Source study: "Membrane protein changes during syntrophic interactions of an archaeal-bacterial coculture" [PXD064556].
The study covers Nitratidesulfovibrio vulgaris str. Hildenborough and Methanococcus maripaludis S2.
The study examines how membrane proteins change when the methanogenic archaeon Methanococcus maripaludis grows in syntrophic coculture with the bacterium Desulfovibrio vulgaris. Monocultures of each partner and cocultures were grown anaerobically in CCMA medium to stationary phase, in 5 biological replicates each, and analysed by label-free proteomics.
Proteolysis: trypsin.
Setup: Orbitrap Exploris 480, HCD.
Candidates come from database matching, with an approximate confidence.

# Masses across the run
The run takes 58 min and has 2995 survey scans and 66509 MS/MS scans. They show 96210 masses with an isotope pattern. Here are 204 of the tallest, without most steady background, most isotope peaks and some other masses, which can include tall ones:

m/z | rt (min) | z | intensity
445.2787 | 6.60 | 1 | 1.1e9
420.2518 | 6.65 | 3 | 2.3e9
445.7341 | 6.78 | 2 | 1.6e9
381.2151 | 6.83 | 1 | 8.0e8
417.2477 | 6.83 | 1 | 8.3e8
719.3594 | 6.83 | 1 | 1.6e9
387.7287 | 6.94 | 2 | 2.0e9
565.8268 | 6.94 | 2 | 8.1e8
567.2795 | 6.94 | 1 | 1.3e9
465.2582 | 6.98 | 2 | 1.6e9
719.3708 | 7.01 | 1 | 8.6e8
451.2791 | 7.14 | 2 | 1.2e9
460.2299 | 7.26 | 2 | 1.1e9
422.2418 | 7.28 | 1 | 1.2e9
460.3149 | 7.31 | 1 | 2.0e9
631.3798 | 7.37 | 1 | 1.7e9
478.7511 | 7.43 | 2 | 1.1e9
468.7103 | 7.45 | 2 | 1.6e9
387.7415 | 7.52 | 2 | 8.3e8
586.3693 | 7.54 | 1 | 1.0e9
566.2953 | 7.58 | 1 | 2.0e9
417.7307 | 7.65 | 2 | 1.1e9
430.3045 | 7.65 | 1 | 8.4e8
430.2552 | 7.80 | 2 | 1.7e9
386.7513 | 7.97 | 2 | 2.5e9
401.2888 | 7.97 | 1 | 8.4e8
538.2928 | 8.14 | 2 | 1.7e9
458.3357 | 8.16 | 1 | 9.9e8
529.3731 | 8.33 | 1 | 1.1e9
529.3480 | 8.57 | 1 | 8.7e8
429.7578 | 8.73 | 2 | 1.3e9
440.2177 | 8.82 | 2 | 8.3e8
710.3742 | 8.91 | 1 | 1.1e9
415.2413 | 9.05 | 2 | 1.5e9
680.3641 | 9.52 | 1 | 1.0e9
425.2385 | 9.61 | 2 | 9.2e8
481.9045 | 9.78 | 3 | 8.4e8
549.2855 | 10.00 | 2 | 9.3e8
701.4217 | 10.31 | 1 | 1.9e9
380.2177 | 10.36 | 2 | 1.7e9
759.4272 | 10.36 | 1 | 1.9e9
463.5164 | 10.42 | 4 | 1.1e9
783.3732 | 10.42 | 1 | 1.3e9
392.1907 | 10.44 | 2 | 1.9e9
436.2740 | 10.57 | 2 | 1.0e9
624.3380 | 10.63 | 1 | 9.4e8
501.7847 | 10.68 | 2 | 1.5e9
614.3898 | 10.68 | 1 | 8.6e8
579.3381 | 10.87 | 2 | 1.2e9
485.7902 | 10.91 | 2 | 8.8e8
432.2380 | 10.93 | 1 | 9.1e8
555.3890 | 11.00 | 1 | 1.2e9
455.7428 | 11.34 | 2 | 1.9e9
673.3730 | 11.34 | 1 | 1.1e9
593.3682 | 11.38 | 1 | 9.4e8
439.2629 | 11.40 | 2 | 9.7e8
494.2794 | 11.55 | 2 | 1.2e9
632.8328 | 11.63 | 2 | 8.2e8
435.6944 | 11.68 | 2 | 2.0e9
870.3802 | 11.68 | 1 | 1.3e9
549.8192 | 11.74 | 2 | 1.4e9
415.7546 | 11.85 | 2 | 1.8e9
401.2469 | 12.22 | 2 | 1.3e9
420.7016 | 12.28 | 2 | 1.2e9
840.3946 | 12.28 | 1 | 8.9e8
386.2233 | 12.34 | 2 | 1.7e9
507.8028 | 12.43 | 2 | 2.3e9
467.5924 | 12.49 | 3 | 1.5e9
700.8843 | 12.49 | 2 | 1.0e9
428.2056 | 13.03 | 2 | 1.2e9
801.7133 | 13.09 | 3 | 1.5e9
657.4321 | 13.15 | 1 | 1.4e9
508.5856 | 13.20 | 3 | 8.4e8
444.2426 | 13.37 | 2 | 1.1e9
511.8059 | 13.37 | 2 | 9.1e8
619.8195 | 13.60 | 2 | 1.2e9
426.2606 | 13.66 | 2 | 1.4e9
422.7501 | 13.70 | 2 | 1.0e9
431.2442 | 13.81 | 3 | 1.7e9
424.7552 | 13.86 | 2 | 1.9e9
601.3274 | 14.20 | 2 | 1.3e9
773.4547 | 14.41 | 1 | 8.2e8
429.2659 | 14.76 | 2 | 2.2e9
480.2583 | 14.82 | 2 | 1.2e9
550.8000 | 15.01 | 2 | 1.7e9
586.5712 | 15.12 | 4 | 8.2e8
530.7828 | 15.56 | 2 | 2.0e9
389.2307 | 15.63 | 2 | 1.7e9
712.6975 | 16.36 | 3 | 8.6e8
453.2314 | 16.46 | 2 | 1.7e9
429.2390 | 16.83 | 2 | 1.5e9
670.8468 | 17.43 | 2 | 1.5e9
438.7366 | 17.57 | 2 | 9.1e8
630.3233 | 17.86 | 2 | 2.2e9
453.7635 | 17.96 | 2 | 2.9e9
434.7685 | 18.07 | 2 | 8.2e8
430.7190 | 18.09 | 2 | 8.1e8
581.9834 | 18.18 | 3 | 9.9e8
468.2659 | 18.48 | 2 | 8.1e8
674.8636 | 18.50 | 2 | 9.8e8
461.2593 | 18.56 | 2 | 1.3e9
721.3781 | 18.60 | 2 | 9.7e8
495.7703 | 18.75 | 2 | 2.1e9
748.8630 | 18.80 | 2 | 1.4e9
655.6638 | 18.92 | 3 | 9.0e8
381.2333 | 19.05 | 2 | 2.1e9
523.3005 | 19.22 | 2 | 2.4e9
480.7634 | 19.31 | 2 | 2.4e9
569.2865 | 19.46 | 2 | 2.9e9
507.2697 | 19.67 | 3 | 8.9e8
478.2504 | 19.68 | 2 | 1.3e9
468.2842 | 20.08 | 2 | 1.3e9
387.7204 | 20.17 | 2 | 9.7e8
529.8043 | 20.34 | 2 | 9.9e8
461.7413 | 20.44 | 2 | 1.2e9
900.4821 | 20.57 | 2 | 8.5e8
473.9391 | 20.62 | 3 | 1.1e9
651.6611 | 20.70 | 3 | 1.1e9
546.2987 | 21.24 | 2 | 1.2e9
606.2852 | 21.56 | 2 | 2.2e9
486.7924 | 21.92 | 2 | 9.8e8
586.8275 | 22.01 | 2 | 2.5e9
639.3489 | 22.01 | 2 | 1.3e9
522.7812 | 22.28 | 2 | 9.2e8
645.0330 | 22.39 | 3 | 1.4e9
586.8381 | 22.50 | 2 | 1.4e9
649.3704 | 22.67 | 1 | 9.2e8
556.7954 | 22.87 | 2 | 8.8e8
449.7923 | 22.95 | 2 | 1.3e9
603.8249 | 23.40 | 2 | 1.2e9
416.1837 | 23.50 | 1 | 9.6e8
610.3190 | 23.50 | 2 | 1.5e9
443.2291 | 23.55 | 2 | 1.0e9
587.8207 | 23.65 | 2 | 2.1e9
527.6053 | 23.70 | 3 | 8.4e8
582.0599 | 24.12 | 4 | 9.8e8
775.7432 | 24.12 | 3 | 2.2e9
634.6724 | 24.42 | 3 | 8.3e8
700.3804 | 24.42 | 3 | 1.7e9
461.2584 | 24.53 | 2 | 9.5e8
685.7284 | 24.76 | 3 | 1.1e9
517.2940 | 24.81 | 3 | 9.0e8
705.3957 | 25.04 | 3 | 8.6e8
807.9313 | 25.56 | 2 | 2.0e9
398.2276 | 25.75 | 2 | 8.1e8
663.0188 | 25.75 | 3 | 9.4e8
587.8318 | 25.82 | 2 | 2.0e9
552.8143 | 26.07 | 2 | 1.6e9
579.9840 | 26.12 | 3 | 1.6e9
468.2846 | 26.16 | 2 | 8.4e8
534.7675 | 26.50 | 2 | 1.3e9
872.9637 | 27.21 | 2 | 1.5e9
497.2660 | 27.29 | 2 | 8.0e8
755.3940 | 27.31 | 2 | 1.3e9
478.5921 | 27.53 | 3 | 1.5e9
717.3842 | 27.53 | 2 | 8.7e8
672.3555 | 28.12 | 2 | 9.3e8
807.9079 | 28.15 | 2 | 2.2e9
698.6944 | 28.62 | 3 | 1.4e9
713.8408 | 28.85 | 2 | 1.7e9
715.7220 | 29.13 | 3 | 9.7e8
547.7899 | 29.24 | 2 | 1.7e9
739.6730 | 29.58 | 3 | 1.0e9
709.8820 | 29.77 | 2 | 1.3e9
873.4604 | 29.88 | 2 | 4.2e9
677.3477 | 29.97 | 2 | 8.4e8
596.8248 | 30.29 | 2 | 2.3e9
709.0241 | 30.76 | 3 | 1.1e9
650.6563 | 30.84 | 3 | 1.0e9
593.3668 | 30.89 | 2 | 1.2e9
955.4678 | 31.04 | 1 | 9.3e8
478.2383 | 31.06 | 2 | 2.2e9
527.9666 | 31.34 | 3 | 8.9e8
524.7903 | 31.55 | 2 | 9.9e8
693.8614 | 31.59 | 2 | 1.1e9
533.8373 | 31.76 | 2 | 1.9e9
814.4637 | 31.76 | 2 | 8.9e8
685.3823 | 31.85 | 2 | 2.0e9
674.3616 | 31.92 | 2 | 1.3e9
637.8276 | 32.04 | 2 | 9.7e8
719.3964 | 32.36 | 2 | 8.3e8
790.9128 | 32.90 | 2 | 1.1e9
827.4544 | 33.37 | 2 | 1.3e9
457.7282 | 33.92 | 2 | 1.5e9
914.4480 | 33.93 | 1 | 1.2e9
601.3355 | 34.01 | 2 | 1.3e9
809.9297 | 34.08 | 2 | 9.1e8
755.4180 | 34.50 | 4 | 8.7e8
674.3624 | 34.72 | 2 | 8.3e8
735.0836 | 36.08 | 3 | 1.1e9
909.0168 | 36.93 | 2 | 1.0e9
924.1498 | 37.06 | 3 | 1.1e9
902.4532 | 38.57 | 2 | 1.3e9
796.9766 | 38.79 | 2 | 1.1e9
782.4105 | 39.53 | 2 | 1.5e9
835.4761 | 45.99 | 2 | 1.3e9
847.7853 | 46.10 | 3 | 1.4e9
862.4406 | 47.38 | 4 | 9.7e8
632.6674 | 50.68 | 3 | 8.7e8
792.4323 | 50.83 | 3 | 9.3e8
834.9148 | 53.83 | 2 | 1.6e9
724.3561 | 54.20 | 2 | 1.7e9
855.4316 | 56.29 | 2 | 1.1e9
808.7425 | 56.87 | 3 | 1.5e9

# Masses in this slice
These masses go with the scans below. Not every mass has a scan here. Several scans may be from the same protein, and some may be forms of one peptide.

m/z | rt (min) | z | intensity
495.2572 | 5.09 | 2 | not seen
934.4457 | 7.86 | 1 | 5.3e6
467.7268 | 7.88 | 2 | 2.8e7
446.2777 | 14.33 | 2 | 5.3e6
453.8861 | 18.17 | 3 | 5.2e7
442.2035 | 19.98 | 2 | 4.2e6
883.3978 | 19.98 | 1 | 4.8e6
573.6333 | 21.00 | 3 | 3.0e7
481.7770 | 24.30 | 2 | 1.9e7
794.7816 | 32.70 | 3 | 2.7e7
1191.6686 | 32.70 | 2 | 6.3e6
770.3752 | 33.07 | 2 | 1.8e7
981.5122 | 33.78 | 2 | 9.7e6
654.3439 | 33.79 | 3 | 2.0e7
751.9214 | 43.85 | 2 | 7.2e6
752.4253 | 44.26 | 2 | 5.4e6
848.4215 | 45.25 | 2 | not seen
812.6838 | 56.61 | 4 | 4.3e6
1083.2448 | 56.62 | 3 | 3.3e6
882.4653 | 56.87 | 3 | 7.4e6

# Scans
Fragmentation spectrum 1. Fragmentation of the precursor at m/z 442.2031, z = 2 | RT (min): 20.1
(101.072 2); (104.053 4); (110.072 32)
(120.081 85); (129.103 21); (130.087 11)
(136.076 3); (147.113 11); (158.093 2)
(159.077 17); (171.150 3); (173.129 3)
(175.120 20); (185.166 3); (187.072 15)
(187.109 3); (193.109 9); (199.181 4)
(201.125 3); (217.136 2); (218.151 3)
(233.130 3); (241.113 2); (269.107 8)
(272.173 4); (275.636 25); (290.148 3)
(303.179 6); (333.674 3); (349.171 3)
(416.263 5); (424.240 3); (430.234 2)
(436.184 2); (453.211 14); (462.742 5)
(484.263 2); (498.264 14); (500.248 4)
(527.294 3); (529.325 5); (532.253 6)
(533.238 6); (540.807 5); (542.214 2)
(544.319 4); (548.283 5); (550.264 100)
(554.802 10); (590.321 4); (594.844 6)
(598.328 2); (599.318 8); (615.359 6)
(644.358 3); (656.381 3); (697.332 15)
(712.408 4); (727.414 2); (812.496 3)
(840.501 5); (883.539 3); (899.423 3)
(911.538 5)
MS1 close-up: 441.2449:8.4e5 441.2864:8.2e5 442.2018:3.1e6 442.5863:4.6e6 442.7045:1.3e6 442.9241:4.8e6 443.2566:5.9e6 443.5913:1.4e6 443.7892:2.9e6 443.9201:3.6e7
Peak identities:
F immonium	120.081
Y immonium	136.076
y1-NH3	158.093
a2	159.077
y1	175.120
b2	187.072
y4(2+)	275.636
y2	290.148
y5(2+)	349.171
y3-NH3	436.184
y3	453.211
y4-H2O	532.253
y4-NH3	533.238
y4	550.264
y5	697.332
Rank 1: DAFPYDR [very high]
Source protein: Formate dehydrogenase formation protein FdhE, putative (DVU_0577, Q72EK1, Nitratidesulfovibrio vulgaris)
Probably mixed in: KGNAEVLAQLGAR, charge 3, m/z 442.92; its peaks: y3 303.179, y4 416.263, b5 500.248, y5 544.319, b6 599.318, y6 615.359

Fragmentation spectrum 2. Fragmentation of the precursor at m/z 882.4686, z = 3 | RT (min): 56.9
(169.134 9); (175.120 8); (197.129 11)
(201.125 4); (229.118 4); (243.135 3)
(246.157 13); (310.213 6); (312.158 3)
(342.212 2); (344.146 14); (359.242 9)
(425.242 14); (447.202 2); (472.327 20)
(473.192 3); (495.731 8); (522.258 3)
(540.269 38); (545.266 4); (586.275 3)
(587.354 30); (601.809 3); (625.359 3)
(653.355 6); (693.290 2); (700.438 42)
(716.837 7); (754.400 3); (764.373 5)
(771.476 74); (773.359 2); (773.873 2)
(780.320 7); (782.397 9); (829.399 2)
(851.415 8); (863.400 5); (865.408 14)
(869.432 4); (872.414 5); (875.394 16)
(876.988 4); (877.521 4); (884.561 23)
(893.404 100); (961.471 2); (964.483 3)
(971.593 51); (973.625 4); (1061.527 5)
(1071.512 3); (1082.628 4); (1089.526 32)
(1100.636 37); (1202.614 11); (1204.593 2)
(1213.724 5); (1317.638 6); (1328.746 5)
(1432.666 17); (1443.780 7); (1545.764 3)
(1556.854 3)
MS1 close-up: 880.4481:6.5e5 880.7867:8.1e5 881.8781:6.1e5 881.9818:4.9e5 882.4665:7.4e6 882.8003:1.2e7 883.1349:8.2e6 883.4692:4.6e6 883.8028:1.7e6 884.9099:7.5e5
Peak identities:
internal PV-CO	169.134
y1	175.120
internal PV	197.129
internal SI	201.125
internal LD	229.118
internal LE	243.135
y2	246.157
internal IPV	310.213
y3-NH3	342.212
internal LDD	344.146
y3	359.242
internal PVLD	425.242
b7(2+)	447.202
y4	472.327
internal DDLE	473.192
b8(2+)	495.731
internal PVLDD	540.269
b9(2+)	545.266
y5	587.354
b10(2+)	601.809
internal PVLDDL	653.355
b5	693.290
y6	700.438
b12(2+)	716.837
b13-H2O(2+)	764.373
y7	771.476
b6	780.320
a7	865.408
b15-H2O(2+)	872.414
b7-H2O	875.394
y16(2+)	876.988
y8	884.561
b7	893.404
y9	971.593
a9	1061.527
b9-H2O	1071.512
y10-H2O	1082.628
b9	1089.526
y10	1100.636
b10	1202.614
y11	1213.724
b11	1317.638
y12	1328.746
b12	1432.666
y13	1443.780
y14	1556.854
Rank 1: EYDRESIPVLDDLESLALDILAR [very high]
Source protein: Formate dehydrogenase formation protein FdhE, putative (DVU_0577, Q72EK1, Nitratidesulfovibrio vulgaris)

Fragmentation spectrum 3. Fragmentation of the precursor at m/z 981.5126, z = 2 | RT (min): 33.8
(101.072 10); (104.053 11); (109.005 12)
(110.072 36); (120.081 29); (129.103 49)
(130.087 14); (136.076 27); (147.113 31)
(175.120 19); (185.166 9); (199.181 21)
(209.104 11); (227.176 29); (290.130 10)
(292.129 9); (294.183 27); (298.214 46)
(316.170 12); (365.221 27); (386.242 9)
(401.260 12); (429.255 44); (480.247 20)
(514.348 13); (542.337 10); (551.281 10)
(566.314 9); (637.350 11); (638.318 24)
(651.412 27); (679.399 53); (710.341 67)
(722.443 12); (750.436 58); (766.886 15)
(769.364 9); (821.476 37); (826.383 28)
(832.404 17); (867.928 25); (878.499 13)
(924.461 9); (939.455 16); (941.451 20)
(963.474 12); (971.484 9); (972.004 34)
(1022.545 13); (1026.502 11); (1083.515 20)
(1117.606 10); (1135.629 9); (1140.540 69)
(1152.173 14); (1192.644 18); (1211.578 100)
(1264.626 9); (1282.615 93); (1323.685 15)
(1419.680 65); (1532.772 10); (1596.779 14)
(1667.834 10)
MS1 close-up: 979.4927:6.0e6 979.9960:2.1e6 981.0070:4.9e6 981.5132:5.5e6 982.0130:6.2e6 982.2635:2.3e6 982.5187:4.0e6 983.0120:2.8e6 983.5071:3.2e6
Peak identities:
M immonium	104.053
H immonium	110.072
F immonium	120.081
y1-H2O	129.103
y1-NH3	130.087
y1	147.113
a2	199.181
internal HA	209.104
b2	227.176
y2	294.183
b3	298.214
internal LAM	316.170
y3	365.221
a4	401.260
b4	429.255
y4	480.247
a5	514.348
b5	542.337
y5	551.281
y6	638.318
b6	679.399
y15(2+)	710.341
a7	722.443
b7	750.436
y16(2+)	766.886
y7	769.364
b8	821.476
y8	826.383
y17(2+)	832.404
y18(2+)	867.928
b9	878.499
y19(2+)	924.461
y9	939.455
p-H2O(2+)	972.004
b11	1022.545
y10	1026.502
y11	1083.515
b12-H2O	1117.606
b12	1135.629
y12	1140.540
b13	1192.644
y13	1211.578
y14	1282.615
b14	1323.685
y15	1419.680
y16	1532.772
b17	1596.779
b18	1667.834
Rank 1: LLAMLHAAGGSLGMSADAFK with an M+1 precursor [very high]
Source protein: Formate dehydrogenase formation protein FdhE, putative (DVU_0577, Q72EK1, Nitratidesulfovibrio vulgaris)

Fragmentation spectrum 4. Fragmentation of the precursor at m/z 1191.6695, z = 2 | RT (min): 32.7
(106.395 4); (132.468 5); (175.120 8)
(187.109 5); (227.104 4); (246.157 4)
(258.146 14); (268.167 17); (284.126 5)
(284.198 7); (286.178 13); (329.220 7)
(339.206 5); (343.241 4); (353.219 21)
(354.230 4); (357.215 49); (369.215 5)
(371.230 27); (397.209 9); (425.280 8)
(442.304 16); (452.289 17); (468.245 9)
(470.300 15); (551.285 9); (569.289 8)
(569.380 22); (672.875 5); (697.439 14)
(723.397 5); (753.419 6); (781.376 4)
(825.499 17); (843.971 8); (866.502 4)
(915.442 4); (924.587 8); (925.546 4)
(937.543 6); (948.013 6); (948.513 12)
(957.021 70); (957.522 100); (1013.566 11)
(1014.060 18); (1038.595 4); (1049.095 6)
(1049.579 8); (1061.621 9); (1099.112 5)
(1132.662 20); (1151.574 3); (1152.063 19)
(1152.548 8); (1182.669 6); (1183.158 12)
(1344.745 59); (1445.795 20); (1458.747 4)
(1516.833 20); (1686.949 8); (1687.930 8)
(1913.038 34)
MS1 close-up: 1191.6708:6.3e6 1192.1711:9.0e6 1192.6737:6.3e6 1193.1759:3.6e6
Peak identities:
y1	175.120
b2	187.109
internal PE	227.104
y2	246.157
internal SVA	258.146
b3-H2O	268.167
internal PEG	284.126
internal VAL	284.198
b3	286.178
a4	329.220
b4-H2O	339.206
b4	357.215
internal SVAL	371.230
internal LPEG	397.209
a5	442.304
b5-H2O	452.289
internal PEGLA	468.245
b5	470.300
y5	569.380
y13(2+)	672.875
y7	697.439
y14(2+)	723.397
b8	753.419
y8	825.499
y17(2+)	843.971
b9	866.502
b10	937.543
y19-H2O(2+)	948.013
y19-NH3(2+)	948.513
y19(2+)	957.021
y19(2+) isotope	957.522
y20(2+)	1013.566
y20(2+) isotope	1014.060
b11	1038.595
y10	1061.621
y11	1132.662
p-H2O(2+)	1182.669
p-NH3(2+)	1183.158
y13	1344.745
y14	1445.795
y15	1516.833
y17	1686.949
y19	1913.038
Rank 1: VSVALPEGLATPDAHVQGAPLLAR [very high]
Source protein: Formate dehydrogenase formation protein FdhE, putative (DVU_0577, Q72EK1, Nitratidesulfovibrio vulgaris)

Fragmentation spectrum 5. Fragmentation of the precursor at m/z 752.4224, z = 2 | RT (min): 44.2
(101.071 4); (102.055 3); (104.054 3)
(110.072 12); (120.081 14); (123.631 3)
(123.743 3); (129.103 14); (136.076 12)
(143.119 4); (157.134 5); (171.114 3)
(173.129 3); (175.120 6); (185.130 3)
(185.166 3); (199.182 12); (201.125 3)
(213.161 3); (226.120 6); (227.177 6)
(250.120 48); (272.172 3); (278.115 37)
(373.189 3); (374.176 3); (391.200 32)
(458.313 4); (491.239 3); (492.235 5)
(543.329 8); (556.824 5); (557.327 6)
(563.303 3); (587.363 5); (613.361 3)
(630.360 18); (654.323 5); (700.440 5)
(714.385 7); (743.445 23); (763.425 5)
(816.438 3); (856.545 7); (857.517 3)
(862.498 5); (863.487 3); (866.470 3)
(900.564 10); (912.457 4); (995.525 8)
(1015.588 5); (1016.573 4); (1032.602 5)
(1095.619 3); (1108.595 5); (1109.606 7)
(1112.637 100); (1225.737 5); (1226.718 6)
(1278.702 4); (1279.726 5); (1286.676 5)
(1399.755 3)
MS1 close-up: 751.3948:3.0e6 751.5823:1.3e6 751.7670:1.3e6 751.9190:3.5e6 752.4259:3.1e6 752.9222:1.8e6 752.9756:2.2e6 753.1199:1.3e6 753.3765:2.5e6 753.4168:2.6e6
Peak identities:
E immonium	102.055
Y immonium	136.076
internal VA-CO	143.119
internal VA	171.114
internal SL-CO	173.129
y1	175.120
internal IV-CO	185.166
internal LL-CO	199.182
internal SL	201.125
internal IV	213.161
internal LL	227.177
a2	250.120
b2	278.115
b3-H2O	373.189
b3-NH3	374.176
b3	391.200
y4	458.313
y10(2+)	556.824
y10(2+) isotope	557.327
y5	587.363
y11(2+)	613.361
y6	700.440
y8	900.564
y9	1015.588
y10-NH3	1095.619
y10	1112.637
y11	1225.737
Rank 1: NYIPDSLLEIVAR with an M+1 precursor [very high]
Source protein: Formate dehydrogenase formation protein FdhE, putative (DVU_0577, Q72EK1, Nitratidesulfovibrio vulgaris)

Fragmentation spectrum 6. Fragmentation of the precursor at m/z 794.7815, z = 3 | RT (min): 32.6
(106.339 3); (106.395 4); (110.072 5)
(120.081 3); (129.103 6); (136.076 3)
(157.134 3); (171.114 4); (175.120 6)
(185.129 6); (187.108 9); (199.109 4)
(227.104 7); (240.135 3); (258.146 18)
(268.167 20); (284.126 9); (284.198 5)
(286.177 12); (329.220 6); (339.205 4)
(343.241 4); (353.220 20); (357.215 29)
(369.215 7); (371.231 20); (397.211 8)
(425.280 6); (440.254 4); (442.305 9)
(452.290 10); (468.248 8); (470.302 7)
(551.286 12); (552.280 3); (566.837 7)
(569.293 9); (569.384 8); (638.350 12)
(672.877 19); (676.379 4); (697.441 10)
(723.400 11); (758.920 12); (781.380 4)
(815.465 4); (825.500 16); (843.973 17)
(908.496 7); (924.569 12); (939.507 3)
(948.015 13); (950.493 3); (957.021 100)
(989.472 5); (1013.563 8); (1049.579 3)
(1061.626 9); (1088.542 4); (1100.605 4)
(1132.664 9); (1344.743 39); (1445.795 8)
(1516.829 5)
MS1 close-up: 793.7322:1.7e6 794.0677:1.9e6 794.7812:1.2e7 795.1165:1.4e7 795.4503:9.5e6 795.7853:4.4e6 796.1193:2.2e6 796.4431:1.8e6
The same neutral mass as scan 4, in a different charge state and at about the same time. The peaks in common include scan 4's y13, y13(2+), y14, y14(2+), y15, y17(2+), y19(2+) and y20(2+).
Peak identities:
H immonium	110.072
internal AL-CO	157.134
internal VA	171.114
y1	175.120
internal AL	185.129
b2	187.108
internal TP	199.109
internal PE	227.104
internal SVA-H2O	240.135
internal SVA	258.146
b3-H2O	268.167
internal PEG	284.126
internal VAL	284.198
b3	286.177
a4	329.220
b4-H2O	339.205
b4	357.215
internal SVAL	371.231
internal LPEG	397.211
a5	442.305
b5-H2O	452.290
internal PEGLA	468.248
b5	470.302
y11(2+)	566.837
internal PEGLAT	569.293
y5	569.384
y13(2+)	672.877
y7	697.441
y14(2+)	723.400
y15(2+)	758.920
y16(2+)	815.465
y8	825.500
y17(2+)	843.973
y18(2+)	908.496
y9	924.569
y19-H2O(2+)	948.015
y19(2+)	957.021
y20(2+)	1013.563
y10	1061.626
y11	1132.664
y13	1344.743
y14	1445.795
y15	1516.829
Rank 1: VSVALPEGLATPDAHVQGAPLLAR [very high]
Source protein: Formate dehydrogenase formation protein FdhE, putative (DVU_0577, Q72EK1, Nitratidesulfovibrio vulgaris)

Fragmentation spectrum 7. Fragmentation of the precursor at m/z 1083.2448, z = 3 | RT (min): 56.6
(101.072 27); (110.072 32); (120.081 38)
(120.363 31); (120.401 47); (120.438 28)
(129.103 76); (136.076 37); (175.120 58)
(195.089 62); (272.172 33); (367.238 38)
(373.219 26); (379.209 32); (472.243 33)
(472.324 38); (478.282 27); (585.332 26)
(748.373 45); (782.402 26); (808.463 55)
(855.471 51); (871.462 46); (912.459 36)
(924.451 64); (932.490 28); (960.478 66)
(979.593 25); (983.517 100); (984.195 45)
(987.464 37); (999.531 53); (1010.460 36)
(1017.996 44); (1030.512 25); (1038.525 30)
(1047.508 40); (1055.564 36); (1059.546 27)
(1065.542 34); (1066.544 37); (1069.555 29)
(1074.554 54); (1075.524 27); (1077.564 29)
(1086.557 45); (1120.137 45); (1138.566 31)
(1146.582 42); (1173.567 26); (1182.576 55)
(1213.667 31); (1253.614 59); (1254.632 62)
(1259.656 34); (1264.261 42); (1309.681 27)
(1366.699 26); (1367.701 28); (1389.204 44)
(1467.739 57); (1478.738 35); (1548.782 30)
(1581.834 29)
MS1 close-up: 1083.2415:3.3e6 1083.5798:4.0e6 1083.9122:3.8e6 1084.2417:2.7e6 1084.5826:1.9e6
Relative to scan 2, the neutral mass is about 602.33 Da heavier. Shared peaks include that scan's y1 and y4. Shifted by that mass, divided by the ion's charge: scan 2's b7(2+) to 748.373 (b12(2+) here), b12(2+) to 1017.996 (b17(2+) here).
Peak identities:
F immonium	120.081
Y immonium	136.076
y1	175.120
y4	472.324
b12(2+)	748.373
b16(2+)	960.478
y25(3+)	983.517
b8	1010.460
b17(2+)	1017.996
b18-H2O(2+)	1065.542
b18(2+)	1074.554
p-NH3(3+)	1077.564
b20-H2O(2+)	1173.567
b20(2+)	1182.576
Rank 1: LADFREYDRESIPVLDDLESLALDILAR [high]
Source protein: Formate dehydrogenase formation protein FdhE, putative (DVU_0577, Q72EK1, Nitratidesulfovibrio vulgaris)
Probably mixed in: TAEGILLTLTEVGYATLEDR, charge 2, m/z 1083.08; its peaks: b5 472.243, y8 924.451, y11 1253.614, y12 1366.699, y13 1467.739

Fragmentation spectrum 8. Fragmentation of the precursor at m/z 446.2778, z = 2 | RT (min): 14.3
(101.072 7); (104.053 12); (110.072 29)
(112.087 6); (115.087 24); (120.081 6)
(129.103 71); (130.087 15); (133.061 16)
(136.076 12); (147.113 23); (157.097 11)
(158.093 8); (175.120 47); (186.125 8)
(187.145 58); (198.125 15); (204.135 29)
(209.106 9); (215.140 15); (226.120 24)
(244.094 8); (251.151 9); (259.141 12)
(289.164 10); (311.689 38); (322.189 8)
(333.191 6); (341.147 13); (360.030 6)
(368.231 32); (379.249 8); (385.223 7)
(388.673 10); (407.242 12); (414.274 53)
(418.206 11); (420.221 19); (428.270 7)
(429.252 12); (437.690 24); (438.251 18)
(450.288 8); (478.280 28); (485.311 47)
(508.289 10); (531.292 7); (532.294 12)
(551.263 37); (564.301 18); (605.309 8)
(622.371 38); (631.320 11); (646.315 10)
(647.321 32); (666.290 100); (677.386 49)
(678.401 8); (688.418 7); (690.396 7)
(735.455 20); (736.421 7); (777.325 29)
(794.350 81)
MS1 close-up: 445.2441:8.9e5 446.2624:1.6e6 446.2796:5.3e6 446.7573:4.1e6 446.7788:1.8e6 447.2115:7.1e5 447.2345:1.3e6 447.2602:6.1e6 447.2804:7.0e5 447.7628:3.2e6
Peak identities: -
Rank 1: none found

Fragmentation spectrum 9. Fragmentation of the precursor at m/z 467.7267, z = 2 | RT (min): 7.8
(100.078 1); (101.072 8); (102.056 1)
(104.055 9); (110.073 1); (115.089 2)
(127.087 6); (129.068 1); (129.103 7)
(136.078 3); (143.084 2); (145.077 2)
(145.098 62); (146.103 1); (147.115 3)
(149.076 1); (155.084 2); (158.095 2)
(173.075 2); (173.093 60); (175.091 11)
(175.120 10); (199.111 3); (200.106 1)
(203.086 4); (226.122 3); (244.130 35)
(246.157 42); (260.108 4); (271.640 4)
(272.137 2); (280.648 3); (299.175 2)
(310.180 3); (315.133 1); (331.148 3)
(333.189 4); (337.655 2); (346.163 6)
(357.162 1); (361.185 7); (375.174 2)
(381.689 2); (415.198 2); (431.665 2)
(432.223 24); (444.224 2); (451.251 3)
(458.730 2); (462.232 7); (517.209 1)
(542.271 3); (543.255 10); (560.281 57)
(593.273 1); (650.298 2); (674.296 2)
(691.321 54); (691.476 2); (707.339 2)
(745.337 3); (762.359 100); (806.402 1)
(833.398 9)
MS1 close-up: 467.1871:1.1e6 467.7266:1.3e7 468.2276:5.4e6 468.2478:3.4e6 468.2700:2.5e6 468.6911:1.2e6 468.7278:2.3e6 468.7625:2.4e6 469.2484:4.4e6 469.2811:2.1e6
Peak identities:
Q immonium	101.072
M immonium	104.055
internal AA-CO	115.089
internal AA	143.084
a2	145.098
a2 isotope	146.103
b2-H2O	155.084
y1-NH3	158.095
b2	173.093
internal AM-CO	175.091
y1	175.120
internal AM	203.086
b3-H2O	226.122
b3	244.130
y2	246.157
internal MQ	260.108
y5-H2O(2+)	271.640
y5(2+)	280.648
internal QAD	315.133
y6-NH3(2+)	337.655
y6(2+)	346.163
b4-H2O	357.162
y3	361.185
b4	375.174
y4-NH3	415.198
y4	432.223
y5-H2O	542.271
y5-NH3	543.255
y5	560.281
y6-NH3	674.296
y6	691.321
y7-NH3	745.337
y7	762.359
y8	833.398
Rank 1: TAAMQADAR [very high]
Source protein: Formate dehydrogenase formation protein FdhE, putative (DVU_0577, Q72EK1, Nitratidesulfovibrio vulgaris)

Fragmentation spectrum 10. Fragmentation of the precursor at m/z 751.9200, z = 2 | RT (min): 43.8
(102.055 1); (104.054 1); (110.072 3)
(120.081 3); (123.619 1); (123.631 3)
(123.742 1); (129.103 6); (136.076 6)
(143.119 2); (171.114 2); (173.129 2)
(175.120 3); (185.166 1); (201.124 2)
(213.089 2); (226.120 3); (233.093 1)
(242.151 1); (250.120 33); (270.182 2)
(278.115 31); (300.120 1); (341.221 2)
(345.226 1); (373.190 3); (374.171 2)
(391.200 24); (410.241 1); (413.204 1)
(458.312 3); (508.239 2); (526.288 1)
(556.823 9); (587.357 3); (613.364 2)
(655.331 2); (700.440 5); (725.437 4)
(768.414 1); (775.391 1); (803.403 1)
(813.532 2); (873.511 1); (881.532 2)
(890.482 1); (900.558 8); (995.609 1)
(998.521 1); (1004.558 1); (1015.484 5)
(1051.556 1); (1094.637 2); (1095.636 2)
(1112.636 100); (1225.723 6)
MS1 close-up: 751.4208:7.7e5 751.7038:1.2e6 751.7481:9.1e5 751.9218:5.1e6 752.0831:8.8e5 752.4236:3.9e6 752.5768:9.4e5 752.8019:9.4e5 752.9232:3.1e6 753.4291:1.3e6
Peak identities:
E immonium	102.055
Y immonium	136.076
internal VA-CO	143.119
internal VA	171.114
internal SL-CO	173.129
y1	175.120
internal SL	201.124
internal PD	213.089
a2	250.120
b2	278.115
internal PDS	300.120
y3	345.226
b3-H2O	373.190
b3-NH3	374.171
b3	391.200
internal IPDS	413.204
y4	458.312
internal PDSLL	526.288
y10(2+)	556.823
y5	587.357
y11(2+)	613.364
internal PDSLLE	655.331
y6	700.440
b7	803.403
y7	813.532
y8	900.558
y10-H2O	1094.637
y10-H2O isotope	1095.636
y10	1112.636
y11	1225.723
Rank 1: NYIPDSLLEIVAR [very high]
Source protein: Formate dehydrogenase formation protein FdhE, putative (DVU_0577, Q72EK1, Nitratidesulfovibrio vulgaris)

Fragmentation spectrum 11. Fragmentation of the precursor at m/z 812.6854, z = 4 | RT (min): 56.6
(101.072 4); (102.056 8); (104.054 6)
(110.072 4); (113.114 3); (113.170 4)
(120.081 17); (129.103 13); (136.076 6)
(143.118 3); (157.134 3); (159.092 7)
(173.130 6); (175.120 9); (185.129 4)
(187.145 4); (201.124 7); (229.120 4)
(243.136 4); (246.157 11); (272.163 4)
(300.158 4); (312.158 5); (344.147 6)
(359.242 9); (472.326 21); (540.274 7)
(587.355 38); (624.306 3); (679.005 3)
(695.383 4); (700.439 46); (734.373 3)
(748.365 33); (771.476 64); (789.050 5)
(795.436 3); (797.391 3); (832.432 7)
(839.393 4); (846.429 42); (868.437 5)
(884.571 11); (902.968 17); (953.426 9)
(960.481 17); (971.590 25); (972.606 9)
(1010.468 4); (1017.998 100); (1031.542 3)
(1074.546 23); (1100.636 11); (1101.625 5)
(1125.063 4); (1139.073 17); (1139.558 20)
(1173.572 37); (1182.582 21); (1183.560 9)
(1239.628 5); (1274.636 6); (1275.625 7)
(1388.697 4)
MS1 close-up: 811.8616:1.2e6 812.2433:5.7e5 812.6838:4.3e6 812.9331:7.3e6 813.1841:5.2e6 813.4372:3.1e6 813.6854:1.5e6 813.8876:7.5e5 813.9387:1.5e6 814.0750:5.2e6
The same neutral mass as scan 7, at another charge and at about the same time. The peaks in common include that scan's b8, b12(2+), b16(2+), b17(2+), b18(2+), b20(2+), y1 and y4.
Peak identities:
E immonium	102.056
F immonium	120.081
Y immonium	136.076
a2	157.134
internal SI-CO	173.130
y1	175.120
b2	185.129
internal SI	201.124
internal LD	229.120
internal LE	243.136
y2	246.157
a3	272.163
b3	300.158
internal LDD	344.147
y3	359.242
y4	472.326
y5	587.355
b17(3+)	679.005
y6	700.439
b12(2+)	748.365
y7	771.476
b14(2+)	846.429
y8	884.571
b15(2+)	902.968
b16(2+)	960.481
y9	971.590
b8	1010.468
b17(2+)	1017.998
b18(2+)	1074.546
y10	1100.636
b19(2+)	1139.073
b20-H2O(2+)	1173.572
b20(2+)	1182.582
b22(2+)	1274.636
b24(2+)	1388.697
Rank 1: LADFREYDRESIPVLDDLESLALDILAR [very high]
Source protein: Formate dehydrogenase formation protein FdhE, putative (DVU_0577, Q72EK1, Nitratidesulfovibrio vulgaris)

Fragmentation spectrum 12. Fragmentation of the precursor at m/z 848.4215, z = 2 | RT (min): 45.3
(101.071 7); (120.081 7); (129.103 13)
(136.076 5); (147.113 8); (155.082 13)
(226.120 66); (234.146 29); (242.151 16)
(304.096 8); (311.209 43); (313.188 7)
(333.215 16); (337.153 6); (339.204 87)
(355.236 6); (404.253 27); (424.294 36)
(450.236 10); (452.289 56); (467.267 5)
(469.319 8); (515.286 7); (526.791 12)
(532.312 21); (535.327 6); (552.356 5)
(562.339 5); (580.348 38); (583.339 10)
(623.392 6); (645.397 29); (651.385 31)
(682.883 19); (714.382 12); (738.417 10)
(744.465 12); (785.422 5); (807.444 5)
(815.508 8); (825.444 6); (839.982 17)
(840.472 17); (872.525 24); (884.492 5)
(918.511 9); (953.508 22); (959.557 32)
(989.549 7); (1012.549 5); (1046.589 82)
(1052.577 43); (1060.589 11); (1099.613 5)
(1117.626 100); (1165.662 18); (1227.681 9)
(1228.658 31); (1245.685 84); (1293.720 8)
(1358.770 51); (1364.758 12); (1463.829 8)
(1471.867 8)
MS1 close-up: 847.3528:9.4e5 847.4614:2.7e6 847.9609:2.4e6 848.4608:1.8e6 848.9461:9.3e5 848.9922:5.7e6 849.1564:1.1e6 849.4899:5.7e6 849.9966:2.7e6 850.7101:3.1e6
Peak identities: -
Rank 1: not identified

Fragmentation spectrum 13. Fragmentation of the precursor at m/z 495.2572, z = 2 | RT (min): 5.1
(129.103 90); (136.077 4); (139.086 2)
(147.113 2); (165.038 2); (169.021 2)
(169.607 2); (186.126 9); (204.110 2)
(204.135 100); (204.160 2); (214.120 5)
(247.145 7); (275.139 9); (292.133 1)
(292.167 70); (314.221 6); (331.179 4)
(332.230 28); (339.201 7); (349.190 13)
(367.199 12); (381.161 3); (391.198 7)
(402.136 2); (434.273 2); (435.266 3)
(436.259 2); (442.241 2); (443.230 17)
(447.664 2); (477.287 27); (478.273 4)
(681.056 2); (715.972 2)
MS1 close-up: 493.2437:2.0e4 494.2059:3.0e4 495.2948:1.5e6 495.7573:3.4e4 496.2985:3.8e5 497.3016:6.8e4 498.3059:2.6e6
Peak identities: -
Rank 1: no reliable match

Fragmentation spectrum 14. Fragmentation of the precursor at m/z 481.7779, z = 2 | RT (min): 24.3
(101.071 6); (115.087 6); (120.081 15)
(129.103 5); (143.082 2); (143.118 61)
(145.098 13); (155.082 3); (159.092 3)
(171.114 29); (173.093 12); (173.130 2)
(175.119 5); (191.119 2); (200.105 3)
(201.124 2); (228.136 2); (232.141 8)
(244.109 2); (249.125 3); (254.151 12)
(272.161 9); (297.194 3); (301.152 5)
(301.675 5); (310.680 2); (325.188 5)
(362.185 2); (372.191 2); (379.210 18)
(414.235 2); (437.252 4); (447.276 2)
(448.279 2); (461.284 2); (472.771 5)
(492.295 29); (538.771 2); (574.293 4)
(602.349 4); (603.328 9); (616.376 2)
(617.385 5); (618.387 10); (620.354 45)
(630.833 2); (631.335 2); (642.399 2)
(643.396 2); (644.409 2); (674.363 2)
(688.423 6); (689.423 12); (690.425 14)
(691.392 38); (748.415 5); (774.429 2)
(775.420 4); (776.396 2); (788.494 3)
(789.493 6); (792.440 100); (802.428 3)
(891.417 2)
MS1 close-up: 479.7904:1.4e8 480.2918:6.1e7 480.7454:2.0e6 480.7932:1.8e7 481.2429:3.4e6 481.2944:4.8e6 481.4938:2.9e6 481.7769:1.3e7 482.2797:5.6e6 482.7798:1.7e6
Peak identities:
Q immonium	101.071
F immonium	120.081
a2	143.118
internal TA-CO	145.098
internal TA-H2O	155.082
b2	171.114
internal TA	173.093
internal VT-CO	173.130
y1	175.119
internal AQ	200.105
internal VT	201.124
y2	232.141
b3-H2O	254.151
b3	272.161
internal TAQ	301.152
y5(2+)	310.680
b4-H2O	325.188
y3-NH3	362.185
y3	379.210
internal TAQL	414.235
y8-H2O(2+)	437.252
p-H2O(2+)	472.771
y4	492.295
y5-NH3	603.328
y5	620.354
y6-NH3	674.363
y6	691.392
y7-H2O	774.429
y7-NH3	775.420
y7	792.440
Rank 1: AVTAQLFGR [very high]
Source protein: Formate dehydrogenase formation protein FdhE, putative (DVU_0577, Q72EK1, Nitratidesulfovibrio vulgaris)

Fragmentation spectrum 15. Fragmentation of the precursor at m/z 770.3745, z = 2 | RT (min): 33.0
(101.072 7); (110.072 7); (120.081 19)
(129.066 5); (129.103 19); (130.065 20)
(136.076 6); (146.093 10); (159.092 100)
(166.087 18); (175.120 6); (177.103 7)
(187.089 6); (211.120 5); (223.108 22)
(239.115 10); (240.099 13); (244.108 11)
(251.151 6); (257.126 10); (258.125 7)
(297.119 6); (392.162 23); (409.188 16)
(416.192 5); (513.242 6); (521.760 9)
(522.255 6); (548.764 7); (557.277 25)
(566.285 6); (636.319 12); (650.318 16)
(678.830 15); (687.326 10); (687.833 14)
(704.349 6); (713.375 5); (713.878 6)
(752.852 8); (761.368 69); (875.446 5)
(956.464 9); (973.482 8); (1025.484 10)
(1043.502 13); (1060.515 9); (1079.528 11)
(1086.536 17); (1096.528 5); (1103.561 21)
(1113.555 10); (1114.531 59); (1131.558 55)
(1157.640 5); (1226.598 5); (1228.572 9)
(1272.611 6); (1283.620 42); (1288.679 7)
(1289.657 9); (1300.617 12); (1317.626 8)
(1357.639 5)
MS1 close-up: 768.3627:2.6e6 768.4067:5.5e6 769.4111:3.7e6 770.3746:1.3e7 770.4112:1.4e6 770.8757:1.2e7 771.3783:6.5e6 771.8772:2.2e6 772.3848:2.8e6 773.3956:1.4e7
Peak identities:
a1	101.072
F immonium	120.081
W immonium	159.092
y1	166.087
y2	223.108
b2-H2O	239.115
b2-NH3	240.099
internal WG	244.108
b2	257.126
internal AW	258.125
b3-NH3	297.119
y3	409.188
internal ASAW	416.192
b10-H2O(2+)	521.760
b10-NH3(2+)	522.255
b11-H2O(2+)	557.277
b11(2+)	566.285
b12-H2O(2+)	650.318
b13-H2O(2+)	678.830
b6-NH3	687.326
b13(2+)	687.833
b6	704.349
p-H2O(2+)	761.368
b9-NH3	956.464
b9	973.482
b10-NH3	1043.502
b10	1060.515
y10	1079.528
a11	1103.561
b11-H2O	1113.555
b11-NH3	1114.531
b11	1131.558
y11	1226.598
y12	1283.620
b12-NH3	1300.617
b12	1317.626
b13-NH3	1357.639
Rank 1: QQGFSRPTASAWGF [very high]
Source protein: Formate dehydrogenase formation protein FdhE, putative (DVU_0577, Q72EK1, Nitratidesulfovibrio vulgaris)

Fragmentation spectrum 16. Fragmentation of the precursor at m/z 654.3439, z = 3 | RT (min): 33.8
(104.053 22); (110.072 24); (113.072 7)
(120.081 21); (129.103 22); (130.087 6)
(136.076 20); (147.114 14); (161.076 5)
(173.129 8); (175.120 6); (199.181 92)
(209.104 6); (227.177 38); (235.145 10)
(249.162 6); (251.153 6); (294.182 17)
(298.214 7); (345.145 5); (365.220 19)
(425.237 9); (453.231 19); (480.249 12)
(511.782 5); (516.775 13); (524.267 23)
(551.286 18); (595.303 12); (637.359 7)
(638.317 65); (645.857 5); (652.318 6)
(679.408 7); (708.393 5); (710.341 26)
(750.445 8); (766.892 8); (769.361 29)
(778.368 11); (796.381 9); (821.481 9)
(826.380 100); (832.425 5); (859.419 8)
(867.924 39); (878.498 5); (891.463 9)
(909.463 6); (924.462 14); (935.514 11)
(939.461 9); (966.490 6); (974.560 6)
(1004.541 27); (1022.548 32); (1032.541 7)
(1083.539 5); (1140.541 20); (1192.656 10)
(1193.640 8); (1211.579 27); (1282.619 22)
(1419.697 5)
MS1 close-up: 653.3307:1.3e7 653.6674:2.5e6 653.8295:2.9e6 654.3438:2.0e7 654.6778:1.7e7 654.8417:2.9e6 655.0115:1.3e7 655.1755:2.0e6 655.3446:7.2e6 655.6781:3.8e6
Peak identities:
M immonium	104.053
H immonium	110.072
F immonium	120.081
y1-H2O	129.103
y1-NH3	130.087
y1	147.114
a2	199.181
internal HA	209.104
b2	227.177
internal LH	251.153
y2	294.182
b3	298.214
internal SADA	345.145
y3	365.220
internal AMLH	453.231
y4	480.249
b11(2+)	511.782
y5	551.286
y6	638.317
b6	679.408
y15(2+)	710.341
b7	750.445
y16(2+)	766.892
y7	769.361
b8	821.481
y8	826.380
y18-NH3(2+)	859.419
y18(2+)	867.924
b9	878.498
y19(2+)	924.462
b10	935.514
y9	939.461
b11-H2O	1004.541
b11	1022.548
y12	1140.541
b13	1192.656
y13	1211.579
y14	1282.619
Rank 1: LLAMLHAAGGSLGMSADAFK [very high]
Source protein: Formate dehydrogenase formation protein FdhE, putative (DVU_0577, Q72EK1, Nitratidesulfovibrio vulgaris)

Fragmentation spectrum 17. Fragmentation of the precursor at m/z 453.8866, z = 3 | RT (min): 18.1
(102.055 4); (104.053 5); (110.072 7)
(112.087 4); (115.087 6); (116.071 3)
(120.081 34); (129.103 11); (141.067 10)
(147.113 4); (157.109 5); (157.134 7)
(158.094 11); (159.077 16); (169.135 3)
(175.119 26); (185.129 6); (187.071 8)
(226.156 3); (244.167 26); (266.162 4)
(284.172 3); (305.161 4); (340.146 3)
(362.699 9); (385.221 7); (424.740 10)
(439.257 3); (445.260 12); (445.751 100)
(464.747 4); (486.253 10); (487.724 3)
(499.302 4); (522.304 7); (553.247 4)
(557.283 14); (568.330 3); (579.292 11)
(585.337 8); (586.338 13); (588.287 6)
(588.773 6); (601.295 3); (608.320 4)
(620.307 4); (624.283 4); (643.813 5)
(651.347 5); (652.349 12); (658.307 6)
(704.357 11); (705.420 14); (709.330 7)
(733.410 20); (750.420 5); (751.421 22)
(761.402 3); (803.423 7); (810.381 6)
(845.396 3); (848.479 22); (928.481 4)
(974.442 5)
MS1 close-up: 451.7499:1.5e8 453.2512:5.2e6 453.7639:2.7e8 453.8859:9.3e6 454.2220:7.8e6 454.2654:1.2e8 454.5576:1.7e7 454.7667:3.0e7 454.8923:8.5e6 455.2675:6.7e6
Peak identities: -
Rank 1: no confident match
A peptide near this m/z would explain some peaks: RVELSFR, charge 2, m/z 453.76; its peaks: y1 175.119, b3 385.221, y4 522.304, b5 585.337, y5 651.347, y6 750.420

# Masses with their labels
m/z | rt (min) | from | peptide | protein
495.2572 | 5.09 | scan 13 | unknown | -
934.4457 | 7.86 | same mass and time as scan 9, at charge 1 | TAAMQADAR | Formate dehydrogenase formation protein FdhE, putative (Q72EK1)
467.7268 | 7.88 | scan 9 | TAAMQADAR | Formate dehydrogenase formation protein FdhE, putative (Q72EK1)
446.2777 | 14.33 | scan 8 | unknown | -
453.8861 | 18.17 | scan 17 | unknown | -
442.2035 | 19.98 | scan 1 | DAFPYDR | Formate dehydrogenase formation protein FdhE, putative (Q72EK1)
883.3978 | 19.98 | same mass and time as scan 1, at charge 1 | DAFPYDR | Formate dehydrogenase formation protein FdhE, putative (Q72EK1)
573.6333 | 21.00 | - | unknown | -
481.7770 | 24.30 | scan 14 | AVTAQLFGR | Formate dehydrogenase formation protein FdhE, putative (Q72EK1)
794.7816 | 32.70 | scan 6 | VSVALPEGLATPDAHVQGAPLLAR | Formate dehydrogenase formation protein FdhE, putative (Q72EK1)
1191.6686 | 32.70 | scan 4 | VSVALPEGLATPDAHVQGAPLLAR | Formate dehydrogenase formation protein FdhE, putative (Q72EK1)
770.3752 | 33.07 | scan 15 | QQGFSRPTASAWGF | Formate dehydrogenase formation protein FdhE, putative (Q72EK1)
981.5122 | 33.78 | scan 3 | LLAMLHAAGGSLGMSADAFK with an M+1 precursor | Formate dehydrogenase formation protein FdhE, putative (Q72EK1)
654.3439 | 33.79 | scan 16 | LLAMLHAAGGSLGMSADAFK | Formate dehydrogenase formation protein FdhE, putative (Q72EK1)
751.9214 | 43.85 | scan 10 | NYIPDSLLEIVAR | Formate dehydrogenase formation protein FdhE, putative (Q72EK1)
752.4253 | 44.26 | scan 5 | NYIPDSLLEIVAR with an M+1 precursor | Formate dehydrogenase formation protein FdhE, putative (Q72EK1)
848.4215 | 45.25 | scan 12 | unknown | -
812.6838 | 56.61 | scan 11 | LADFREYDRESIPVLDDLESLALDILAR | Formate dehydrogenase formation protein FdhE, putative (Q72EK1)
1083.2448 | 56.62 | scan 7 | LADFREYDRESIPVLDDLESLALDILAR | Formate dehydrogenase formation protein FdhE, putative (Q72EK1)
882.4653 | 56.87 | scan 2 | EYDRESIPVLDDLESLALDILAR | Formate dehydrogenase formation protein FdhE, putative (Q72EK1)

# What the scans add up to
- Scans 1, 2, 3, 4, 5, 6, 7, 9, 10, 11, 14, 15 and 16: 9 peptides of Formate dehydrogenase formation protein FdhE, putative (DVU_0577, Q72EK1, Nitratidesulfovibrio vulgaris). These scans cover residues 23-44, 47-106 and 252-293 of its 293 residues.